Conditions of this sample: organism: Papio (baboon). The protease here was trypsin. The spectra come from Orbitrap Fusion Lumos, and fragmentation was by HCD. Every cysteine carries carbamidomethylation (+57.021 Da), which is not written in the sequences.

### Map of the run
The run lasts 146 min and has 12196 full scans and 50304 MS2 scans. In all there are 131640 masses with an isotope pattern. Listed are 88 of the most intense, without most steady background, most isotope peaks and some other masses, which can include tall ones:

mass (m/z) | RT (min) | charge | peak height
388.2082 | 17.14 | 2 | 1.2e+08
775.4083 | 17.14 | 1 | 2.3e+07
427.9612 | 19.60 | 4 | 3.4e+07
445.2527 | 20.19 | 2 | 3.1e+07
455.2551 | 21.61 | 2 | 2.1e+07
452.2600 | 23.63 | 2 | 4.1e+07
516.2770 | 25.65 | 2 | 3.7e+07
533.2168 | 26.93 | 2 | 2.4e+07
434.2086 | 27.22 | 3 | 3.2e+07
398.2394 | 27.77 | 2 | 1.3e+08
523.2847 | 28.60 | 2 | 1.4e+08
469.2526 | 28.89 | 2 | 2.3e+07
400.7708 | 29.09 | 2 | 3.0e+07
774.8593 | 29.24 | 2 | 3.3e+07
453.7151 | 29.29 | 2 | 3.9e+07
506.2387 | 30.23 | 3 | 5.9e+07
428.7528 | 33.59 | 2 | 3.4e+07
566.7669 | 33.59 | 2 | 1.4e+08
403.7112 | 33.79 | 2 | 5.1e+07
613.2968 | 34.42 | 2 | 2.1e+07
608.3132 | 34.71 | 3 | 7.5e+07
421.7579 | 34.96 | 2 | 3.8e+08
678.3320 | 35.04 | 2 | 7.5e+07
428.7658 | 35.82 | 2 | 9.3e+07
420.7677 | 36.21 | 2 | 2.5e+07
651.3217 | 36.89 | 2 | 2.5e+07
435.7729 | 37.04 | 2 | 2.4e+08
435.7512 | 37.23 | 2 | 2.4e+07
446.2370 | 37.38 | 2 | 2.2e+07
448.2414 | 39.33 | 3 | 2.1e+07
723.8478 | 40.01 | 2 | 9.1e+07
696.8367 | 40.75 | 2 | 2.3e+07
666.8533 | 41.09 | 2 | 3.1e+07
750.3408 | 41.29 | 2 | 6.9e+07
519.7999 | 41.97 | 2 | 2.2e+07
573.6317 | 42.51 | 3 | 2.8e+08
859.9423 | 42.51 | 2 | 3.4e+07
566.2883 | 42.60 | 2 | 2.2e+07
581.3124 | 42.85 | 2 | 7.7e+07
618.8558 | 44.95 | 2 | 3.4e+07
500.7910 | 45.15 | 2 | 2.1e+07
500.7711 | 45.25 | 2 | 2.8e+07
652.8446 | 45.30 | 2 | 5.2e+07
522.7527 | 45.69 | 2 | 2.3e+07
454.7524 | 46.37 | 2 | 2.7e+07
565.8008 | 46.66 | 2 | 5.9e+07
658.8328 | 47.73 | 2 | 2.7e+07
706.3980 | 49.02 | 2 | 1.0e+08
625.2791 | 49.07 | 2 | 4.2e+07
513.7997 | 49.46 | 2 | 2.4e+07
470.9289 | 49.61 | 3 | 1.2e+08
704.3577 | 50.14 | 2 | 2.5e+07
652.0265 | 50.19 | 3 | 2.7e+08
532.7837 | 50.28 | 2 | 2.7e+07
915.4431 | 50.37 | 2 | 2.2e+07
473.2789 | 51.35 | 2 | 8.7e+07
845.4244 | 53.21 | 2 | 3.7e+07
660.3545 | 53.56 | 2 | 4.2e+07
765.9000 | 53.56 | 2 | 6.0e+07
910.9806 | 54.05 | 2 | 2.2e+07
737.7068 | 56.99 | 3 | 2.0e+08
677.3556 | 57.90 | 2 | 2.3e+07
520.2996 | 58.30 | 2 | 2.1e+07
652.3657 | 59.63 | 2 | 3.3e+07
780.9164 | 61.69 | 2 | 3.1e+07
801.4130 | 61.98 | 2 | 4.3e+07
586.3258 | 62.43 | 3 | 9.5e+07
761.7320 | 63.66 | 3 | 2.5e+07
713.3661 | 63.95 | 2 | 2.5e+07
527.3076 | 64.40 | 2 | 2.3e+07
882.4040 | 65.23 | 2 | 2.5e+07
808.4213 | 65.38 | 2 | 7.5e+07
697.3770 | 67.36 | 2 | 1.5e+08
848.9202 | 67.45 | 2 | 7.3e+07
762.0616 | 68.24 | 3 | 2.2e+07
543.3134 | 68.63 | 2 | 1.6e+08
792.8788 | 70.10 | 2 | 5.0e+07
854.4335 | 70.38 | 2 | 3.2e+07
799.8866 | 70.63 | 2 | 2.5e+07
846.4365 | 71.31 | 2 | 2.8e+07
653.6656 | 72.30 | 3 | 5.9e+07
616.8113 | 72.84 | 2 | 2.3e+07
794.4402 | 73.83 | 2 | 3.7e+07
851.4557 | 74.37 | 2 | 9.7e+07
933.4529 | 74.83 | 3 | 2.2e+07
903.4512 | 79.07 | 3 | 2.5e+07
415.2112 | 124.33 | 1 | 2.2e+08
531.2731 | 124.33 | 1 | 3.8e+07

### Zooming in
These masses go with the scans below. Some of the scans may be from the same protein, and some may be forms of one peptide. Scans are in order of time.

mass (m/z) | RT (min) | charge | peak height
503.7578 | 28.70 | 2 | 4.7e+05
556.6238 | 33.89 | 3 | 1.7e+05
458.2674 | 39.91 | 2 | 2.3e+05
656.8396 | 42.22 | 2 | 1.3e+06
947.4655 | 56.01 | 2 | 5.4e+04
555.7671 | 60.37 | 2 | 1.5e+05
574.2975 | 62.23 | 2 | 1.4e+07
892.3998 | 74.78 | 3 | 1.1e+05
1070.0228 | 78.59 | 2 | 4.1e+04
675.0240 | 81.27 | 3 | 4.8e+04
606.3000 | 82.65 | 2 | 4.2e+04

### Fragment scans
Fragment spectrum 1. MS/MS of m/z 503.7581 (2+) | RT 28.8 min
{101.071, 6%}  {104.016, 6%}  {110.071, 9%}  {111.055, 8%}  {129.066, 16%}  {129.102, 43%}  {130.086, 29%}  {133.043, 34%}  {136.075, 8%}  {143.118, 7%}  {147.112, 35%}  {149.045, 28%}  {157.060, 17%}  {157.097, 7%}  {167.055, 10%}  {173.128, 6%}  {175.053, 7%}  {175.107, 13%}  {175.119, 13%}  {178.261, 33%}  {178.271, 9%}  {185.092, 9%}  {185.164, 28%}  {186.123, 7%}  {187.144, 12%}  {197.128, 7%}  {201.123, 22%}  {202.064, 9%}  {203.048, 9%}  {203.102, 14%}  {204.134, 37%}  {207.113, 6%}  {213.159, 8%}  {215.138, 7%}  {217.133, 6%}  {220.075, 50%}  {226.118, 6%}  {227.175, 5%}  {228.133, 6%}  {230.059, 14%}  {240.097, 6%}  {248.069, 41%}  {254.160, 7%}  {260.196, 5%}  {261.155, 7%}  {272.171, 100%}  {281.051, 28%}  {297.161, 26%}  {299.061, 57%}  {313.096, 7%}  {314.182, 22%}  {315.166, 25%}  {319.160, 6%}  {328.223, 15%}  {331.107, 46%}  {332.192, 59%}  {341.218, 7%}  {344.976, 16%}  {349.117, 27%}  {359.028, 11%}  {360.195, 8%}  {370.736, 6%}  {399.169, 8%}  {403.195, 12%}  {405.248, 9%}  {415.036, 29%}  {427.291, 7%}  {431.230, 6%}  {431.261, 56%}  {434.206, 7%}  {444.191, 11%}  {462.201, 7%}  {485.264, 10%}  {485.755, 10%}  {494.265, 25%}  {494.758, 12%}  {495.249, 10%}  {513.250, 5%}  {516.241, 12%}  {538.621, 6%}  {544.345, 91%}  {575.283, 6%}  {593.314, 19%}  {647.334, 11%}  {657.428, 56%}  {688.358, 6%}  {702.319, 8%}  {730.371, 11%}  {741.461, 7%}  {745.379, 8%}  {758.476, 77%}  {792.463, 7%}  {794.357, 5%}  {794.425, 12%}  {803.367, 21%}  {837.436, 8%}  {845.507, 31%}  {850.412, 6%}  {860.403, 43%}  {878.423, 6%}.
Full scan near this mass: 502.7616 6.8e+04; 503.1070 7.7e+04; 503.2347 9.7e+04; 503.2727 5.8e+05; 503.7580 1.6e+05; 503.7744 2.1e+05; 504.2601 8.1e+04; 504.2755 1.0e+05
Best match: RPWFTGDK
Assignment confidence: highly likely
From: Glutathione S-transferase (GSTM2, A0A2I3LHQ0, Papio anubis)
Peak assignments: 129.102 y1-H2O+; 130.086 y1-NH3+; 147.112 y1+; 254.160 b2+; 319.160 y3+; 494.758 precursor-H2O++; 495.249 precursor-NH3++; 688.358 b5+; 745.379 b6+; 850.412 y7+; 860.403 b7+
Probable co-eluting peptide: CSTILVQGK (2+), giving 204.134 y2+; 248.069 b2+; 332.192 y3+; 349.117 b3+; 431.261 y4+; 462.201 b4+; 544.345 y5+; 575.283 b5+; 657.428 y6+; 758.476 y7+; 845.507 y8+

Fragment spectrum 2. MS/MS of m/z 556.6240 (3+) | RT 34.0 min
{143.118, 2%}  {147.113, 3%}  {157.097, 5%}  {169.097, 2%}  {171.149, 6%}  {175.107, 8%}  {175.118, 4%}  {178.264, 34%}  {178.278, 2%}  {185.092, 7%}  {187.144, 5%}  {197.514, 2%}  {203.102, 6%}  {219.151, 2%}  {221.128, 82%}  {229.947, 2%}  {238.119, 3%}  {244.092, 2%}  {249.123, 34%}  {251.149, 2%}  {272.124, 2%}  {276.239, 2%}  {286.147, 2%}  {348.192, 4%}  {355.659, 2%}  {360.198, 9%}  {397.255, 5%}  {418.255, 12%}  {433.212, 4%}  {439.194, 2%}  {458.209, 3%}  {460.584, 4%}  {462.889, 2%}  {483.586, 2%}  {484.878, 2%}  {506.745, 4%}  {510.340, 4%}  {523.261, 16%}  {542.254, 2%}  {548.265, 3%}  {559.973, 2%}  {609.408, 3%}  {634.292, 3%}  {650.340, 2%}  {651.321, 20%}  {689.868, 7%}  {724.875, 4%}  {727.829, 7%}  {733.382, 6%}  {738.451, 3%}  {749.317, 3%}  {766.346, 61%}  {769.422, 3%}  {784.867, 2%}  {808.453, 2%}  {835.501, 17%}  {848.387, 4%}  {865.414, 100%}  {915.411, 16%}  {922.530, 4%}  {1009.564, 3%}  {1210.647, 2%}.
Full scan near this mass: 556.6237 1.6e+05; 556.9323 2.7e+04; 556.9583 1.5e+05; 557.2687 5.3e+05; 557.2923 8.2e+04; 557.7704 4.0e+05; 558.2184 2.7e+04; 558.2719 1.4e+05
Best match: TTSPANSSSPEVIHLK
Assignment confidence: almost certain
From: Diacylglycerol kinase (DGKB, A0A096N1I6, Papio anubis)
Peak assignments: 147.113 y1+; 175.107 a2+; 185.092 b2-H2O+; 203.102 b2+; 272.124 b3-H2O+; 397.255 y3+; 418.255 y7++; 510.340 y4+; 609.408 y5+; 689.868 y13++; 724.875 y14-NH3++; 733.382 y14++; 738.451 y6+; 835.501 y7+; 922.530 y8+; 1009.564 y9+; 1210.647 y11+
Probable co-eluting peptide: TFVDQYGQR (2+), giving 175.118 y1+; 249.123 b2+; 348.192 b3+; 360.198 y3+; 523.261 y4+; 651.321 y5+; 766.346 y6+; 865.414 y7+

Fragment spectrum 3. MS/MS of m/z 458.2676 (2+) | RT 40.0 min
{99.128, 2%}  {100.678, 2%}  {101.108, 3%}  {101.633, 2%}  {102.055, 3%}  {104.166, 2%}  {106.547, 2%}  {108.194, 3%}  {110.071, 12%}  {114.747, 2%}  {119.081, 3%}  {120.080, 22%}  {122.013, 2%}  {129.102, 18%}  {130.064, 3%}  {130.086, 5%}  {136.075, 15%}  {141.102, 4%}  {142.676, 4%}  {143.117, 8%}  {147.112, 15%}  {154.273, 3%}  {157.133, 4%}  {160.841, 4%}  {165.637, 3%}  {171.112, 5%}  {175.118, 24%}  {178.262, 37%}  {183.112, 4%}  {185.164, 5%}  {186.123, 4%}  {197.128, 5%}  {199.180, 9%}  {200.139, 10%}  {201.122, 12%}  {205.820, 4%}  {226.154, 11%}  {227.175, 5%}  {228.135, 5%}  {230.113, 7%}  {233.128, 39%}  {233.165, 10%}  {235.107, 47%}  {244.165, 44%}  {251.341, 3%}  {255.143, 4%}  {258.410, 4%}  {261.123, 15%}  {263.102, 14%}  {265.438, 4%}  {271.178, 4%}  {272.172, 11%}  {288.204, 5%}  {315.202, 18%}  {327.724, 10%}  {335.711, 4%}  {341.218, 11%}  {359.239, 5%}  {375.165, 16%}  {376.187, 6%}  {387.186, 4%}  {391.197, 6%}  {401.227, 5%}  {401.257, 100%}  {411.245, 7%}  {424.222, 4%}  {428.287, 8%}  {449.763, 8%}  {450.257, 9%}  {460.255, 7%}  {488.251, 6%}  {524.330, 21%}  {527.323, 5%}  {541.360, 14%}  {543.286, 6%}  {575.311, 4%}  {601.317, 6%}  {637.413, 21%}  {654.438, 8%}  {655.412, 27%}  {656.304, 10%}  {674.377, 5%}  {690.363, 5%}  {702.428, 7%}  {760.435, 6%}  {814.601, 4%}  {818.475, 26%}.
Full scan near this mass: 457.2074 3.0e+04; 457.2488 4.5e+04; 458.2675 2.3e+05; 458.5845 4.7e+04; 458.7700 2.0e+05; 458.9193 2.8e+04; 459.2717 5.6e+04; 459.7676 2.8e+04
Best match: PYNILAPK
Assignment confidence: almost certain
From: Cytochrome c oxidase subunit 5B, mitochondrial (A0A096NGT5, Papio anubis)
Peak assignments: 101.108 imm K; 129.102 y1-H2O+; 130.086 y1-NH3+; 136.075 imm Y; 147.112 y1+; 226.154 y2-H2O+; 233.128 a2+; 244.165 y2+; 261.123 b2+; 315.202 y3+; 341.218 internal NIL; 375.165 b3+; 391.197 internal YNI; 401.227 y7-NH3++; 428.287 y4+; 460.255 a4+; 488.251 b4+; 655.412 y6+; 818.475 y7+

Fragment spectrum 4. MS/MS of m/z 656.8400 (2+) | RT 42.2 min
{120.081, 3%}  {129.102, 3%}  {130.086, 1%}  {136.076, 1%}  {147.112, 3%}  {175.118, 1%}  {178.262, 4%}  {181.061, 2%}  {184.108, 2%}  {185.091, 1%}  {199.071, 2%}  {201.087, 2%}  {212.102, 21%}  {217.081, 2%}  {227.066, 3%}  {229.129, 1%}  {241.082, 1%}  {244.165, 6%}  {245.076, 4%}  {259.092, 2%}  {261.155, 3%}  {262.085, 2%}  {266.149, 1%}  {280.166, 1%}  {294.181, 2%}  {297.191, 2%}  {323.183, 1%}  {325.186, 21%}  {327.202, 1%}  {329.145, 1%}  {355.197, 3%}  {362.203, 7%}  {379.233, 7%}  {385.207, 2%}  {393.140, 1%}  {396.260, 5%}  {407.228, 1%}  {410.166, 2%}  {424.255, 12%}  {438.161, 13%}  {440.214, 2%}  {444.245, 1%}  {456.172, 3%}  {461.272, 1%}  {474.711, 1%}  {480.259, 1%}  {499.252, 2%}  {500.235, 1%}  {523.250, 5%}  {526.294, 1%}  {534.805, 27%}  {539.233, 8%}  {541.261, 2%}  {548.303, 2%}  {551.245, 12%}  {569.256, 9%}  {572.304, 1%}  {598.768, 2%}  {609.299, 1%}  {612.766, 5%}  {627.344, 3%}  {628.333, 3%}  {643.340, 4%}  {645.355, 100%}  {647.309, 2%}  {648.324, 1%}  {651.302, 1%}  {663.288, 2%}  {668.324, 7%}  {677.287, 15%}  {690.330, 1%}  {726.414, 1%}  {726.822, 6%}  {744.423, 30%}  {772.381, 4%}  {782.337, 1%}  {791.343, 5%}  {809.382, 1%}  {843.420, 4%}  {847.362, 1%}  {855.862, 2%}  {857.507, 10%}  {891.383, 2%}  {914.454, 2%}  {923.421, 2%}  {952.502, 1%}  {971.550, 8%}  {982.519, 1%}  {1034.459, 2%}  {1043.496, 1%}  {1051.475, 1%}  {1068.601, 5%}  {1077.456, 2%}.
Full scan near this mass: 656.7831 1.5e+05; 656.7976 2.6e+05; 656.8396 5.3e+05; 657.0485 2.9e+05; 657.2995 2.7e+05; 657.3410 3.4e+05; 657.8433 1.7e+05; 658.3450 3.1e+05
Best match: EDPNLVPSVTNK
Assignment confidence: almost certain
From: Cytochrome c oxidase subunit 5B, mitochondrial (A0A096NGT5, Papio anubis)
Peak assignments: 129.102 y1-H2O+; 130.086 y1-NH3+; 147.112 y1+; 184.108 internal PN-CO; 185.091 internal PS; 212.102 internal PN; 217.081 a2+; 227.066 b2-H2O+; 245.076 b2+; 261.155 y2+; 323.183 y6++; 325.186 internal PNL; 327.202 internal NLV; 362.203 y3+; 385.207 internal PSVT; 424.255 internal PNLV; 438.161 b4-H2O+; 440.214 internal DPNL; 444.245 y4-NH3+; 456.172 b4+; 461.272 y4+; 499.252 internal PSVTN; 526.294 y10-NH3++; 534.805 y10++; 541.261 a5+; 548.303 y5+; 551.245 b5-H2O+; 569.256 b5+; 627.344 y6-H2O+; 628.333 y6-NH3+; 645.355 y6+; 648.324 precursor-NH3++; 651.302 b6-NH3+; 668.324 b6+; 726.414 y7-H2O+; 744.423 y7+; 857.507 y8+; 971.550 y9+; 1068.601 y10+
Probable co-eluting peptide: RPSPHDEEEFEVEEAAEAQAEPK (4+), giving 244.165 y2+; 572.304 y5+; 643.340 y6+; 690.330 b6+; 772.381 y7+; 843.420 y8+; 914.454 y9+; 1043.496 y10+; 1077.456 b9+

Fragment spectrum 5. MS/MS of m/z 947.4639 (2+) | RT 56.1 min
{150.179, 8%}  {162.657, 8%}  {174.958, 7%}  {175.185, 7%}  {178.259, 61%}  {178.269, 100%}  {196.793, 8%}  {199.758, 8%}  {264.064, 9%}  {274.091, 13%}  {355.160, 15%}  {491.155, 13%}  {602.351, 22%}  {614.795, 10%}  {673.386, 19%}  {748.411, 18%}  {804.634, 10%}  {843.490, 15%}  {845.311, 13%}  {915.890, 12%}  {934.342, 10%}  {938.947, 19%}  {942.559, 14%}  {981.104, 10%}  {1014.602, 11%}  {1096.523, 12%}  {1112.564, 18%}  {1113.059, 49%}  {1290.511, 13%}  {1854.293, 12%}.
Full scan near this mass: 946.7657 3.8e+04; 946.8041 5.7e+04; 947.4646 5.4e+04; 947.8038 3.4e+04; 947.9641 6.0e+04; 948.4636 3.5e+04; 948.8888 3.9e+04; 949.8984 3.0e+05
Best match: [Acetyl]-SSNCTSTTAVAVAPLSASK
Assignment confidence: highly likely
From: 1-phosphatidylinositol-5-phosphate 4-kinase (PIP4K2B, A0A8I5NL29, Papio anubis)
Peak assignments: 491.155 b4+; 602.351 y6+; 673.386 y7+; 843.490 y9+; 938.947 precursor-NH3++; 942.559 y10+

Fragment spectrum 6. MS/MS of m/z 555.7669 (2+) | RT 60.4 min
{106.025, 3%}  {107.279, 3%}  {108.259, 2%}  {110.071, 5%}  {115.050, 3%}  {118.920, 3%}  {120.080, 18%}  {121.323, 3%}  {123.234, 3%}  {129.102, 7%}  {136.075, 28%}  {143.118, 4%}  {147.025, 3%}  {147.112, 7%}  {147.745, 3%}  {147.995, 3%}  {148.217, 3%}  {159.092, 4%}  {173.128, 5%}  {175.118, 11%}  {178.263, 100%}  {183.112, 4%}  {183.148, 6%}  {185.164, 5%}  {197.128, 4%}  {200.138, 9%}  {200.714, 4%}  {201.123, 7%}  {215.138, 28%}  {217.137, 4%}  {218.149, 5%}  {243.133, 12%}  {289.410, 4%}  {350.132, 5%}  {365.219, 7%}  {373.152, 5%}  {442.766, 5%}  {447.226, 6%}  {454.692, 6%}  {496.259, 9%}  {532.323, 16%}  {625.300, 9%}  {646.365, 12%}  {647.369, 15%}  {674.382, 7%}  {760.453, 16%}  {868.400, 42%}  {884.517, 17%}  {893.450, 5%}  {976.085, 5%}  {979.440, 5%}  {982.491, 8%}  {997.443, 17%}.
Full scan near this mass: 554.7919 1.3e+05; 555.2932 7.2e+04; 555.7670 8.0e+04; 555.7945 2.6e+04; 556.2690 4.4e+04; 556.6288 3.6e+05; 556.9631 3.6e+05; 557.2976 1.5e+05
Best match: LEGWEMFAK
Assignment confidence: almost certain
From: NADH dehydrogenase [ubiquinone] 1 alpha subcomplex subunit 11 (NDUFA11, A0A0A0MU92, Papio anubis)
Peak assignments: 120.080 imm F; 129.102 y1-H2O+; 147.112 y1+; 159.092 imm W; 200.138 y2-H2O+; 201.123 y2-NH3+; 215.138 a2+; 218.149 y2+; 243.133 b2+; 365.219 y3+; 373.152 internal EGW; 496.259 y4+; 625.300 y5+; 868.400 y7+; 979.440 y8-H2O+; 997.443 y8+

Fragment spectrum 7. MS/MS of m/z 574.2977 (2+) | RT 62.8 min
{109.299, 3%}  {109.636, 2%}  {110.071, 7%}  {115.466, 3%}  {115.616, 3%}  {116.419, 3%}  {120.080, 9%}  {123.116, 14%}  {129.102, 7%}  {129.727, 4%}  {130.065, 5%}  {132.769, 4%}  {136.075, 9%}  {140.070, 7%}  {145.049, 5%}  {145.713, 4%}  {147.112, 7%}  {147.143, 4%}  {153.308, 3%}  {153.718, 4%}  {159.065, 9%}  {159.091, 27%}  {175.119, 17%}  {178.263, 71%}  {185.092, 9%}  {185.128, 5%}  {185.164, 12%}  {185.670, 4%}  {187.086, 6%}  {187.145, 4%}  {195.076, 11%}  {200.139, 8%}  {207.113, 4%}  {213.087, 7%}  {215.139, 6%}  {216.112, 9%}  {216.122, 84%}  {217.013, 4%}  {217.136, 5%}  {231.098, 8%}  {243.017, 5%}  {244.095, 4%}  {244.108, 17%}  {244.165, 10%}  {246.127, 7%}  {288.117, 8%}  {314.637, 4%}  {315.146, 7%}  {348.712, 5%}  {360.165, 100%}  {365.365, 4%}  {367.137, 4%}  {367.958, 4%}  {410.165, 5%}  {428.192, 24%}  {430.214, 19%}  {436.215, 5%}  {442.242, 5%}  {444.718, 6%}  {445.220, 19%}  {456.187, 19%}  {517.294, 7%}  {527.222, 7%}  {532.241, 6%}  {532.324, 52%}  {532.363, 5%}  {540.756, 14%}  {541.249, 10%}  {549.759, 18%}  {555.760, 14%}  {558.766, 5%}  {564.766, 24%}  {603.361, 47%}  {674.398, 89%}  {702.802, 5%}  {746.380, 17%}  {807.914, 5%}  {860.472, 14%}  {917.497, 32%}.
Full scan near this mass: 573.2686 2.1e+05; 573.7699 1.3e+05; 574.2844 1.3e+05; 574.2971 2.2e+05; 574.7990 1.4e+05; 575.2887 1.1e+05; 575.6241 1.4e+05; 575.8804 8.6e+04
Best match: ETGWAAPFLR
Assignment confidence: almost certain
From: Synaptophysin (SYP, A0A096MN00, Papio anubis)
Peak assignments: 120.080 imm F; 159.091 imm W; 175.119 y1+; 213.087 b2-H2O+; 231.098 b2+; 288.117 b3+; 315.146 internal GWA; 456.187 b4-H2O+; 527.222 b5-H2O+; 532.324 y4+; 603.361 y5+; 674.398 y6+; 860.472 y7+; 917.497 y8+

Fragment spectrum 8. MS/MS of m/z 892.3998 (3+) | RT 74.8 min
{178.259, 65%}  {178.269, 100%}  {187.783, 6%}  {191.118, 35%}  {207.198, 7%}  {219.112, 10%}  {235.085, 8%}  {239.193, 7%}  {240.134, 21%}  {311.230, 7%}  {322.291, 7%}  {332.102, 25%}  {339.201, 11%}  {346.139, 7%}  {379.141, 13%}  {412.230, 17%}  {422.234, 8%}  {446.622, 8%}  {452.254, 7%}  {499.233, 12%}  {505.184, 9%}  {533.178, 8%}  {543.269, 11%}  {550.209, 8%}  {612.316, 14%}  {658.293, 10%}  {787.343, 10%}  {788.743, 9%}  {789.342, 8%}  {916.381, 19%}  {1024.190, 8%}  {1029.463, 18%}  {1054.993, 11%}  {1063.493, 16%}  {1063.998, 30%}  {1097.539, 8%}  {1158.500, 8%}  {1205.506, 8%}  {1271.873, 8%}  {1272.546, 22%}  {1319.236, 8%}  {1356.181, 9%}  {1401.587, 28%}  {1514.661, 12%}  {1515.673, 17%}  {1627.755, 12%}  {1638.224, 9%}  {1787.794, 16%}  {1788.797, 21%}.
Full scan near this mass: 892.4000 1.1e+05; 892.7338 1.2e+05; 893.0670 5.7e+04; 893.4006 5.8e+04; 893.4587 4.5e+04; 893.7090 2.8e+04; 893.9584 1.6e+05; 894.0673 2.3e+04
Best match: AFCGNPAAVCLLENELEEDMHQK
Assignment confidence: almost certain
From: Phenazine biosynthesis-like domain-containing protein (PBLD, A0A096P534, Papio anubis)
Peak assignments: 191.118 a2+; 219.112 b2+; 240.134 internal PAA; 332.102 internal CGN; 339.201 internal PAAV; 379.141 b3+; 412.230 y3+; 499.233 internal PAAVC; 533.178 b5-NH3+; 543.269 y4+; 550.209 b5+; 612.316 internal PAAVCL; 658.293 y5+; 787.343 y6+; 789.342 b8+; 916.381 y7+; 1029.463 y8+; 1054.993 y18-NH3++; 1063.493 y18++; 1063.998 y18++ M+1; 1158.500 y9+; 1272.546 y10+; 1401.587 y11+; 1514.661 y12+; 1515.673 y12+ M+1; 1627.755 y13+; 1787.794 y14+; 1788.797 y14+ M+1

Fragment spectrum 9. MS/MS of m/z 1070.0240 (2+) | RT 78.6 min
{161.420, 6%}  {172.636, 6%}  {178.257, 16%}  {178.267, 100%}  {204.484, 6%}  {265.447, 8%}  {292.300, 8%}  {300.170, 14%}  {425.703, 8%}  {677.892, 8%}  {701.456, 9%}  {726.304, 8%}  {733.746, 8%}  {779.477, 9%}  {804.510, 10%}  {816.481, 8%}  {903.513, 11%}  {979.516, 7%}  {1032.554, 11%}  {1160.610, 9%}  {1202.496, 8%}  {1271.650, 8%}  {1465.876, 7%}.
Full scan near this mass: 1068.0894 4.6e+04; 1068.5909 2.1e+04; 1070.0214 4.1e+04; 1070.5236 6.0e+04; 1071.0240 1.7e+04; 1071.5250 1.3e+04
Best match: LWYCDLQQESN[Deamidated]GITGILK
Assignment confidence: highly likely
From: Prolyl endopeptidase (PREP, A0A096NAZ8, Papio anubis)
Peak assignments: 300.170 b2+; 701.456 y7+; 816.481 y8+; 903.513 y9+; 1032.554 y10+; 1160.610 y11+; 1271.650 y12-NH3+

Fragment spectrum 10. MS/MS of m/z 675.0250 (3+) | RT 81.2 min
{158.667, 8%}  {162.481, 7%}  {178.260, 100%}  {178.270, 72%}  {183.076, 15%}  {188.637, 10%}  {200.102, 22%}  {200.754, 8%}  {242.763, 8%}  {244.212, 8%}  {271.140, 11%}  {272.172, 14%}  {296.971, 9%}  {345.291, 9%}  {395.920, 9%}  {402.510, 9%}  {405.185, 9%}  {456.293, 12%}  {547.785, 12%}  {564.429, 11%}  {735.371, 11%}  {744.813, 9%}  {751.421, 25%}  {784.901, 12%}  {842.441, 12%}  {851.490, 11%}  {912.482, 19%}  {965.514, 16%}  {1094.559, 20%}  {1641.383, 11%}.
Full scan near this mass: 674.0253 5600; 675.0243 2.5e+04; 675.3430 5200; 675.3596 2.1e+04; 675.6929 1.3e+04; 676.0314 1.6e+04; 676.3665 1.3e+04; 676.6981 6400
Best match: AQAALVEFVEDVSHAAIPR
Assignment confidence: almost certain
From: PNMA family member 8B (PNMA8B, A0A8I5NAM5, Papio anubis)
Peak assignments: 183.076 b2-NH3+; 200.102 b2+; 271.140 b3+; 272.172 y2+; 456.293 y4+; 547.785 y10++; 735.371 y13++; 751.421 y7+; 784.901 y14++; 912.482 y17++; 965.514 y9+; 1094.559 y10+

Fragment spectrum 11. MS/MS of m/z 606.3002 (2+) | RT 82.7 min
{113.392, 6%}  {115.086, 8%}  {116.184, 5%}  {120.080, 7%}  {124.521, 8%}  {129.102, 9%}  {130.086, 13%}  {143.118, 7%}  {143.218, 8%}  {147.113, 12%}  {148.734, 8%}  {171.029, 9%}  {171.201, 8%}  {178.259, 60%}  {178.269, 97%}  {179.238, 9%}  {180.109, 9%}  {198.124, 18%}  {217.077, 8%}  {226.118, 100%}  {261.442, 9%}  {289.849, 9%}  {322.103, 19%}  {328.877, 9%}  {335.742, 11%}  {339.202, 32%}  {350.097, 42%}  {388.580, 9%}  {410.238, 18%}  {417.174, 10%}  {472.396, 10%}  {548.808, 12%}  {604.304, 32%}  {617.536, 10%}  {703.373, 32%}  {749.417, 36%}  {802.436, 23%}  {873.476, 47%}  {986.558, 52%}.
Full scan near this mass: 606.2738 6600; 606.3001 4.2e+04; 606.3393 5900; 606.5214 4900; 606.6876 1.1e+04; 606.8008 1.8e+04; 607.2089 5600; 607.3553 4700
Best match: unassigned

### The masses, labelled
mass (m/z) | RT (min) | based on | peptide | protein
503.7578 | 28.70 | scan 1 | RPWFTGDK | GSTM2
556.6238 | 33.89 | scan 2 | TTSPANSSSPEVIHLK | DGKB
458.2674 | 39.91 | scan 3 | PYNILAPK | Cytochrome c oxidase subunit 5B, mitochondrial (A0A096NGT5)
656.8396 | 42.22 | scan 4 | EDPNLVPSVTNK | Cytochrome c oxidase subunit 5B, mitochondrial (A0A096NGT5)
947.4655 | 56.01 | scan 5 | [Acetyl]-SSNCTSTTAVAVAPLSASK | PIP4K2B
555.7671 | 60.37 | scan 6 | LEGWEMFAK | NDUFA11
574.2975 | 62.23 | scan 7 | ETGWAAPFLR | SYP
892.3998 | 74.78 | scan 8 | AFCGNPAAVCLLENELEEDMHQK | PBLD
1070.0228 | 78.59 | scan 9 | LWYCDLQQESN[Deamidated]GITGILK | PREP
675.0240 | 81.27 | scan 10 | AQAALVEFVEDVSHAAIPR | PNMA8B
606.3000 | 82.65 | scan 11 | unknown | -

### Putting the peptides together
- Scans 3 and 4: 2 peptides of Cytochrome c oxidase subunit 5B, mitochondrial (A0A096NGT5, Papio anubis). These scans cover residues 61-68 and 75-86 of its 129 residues.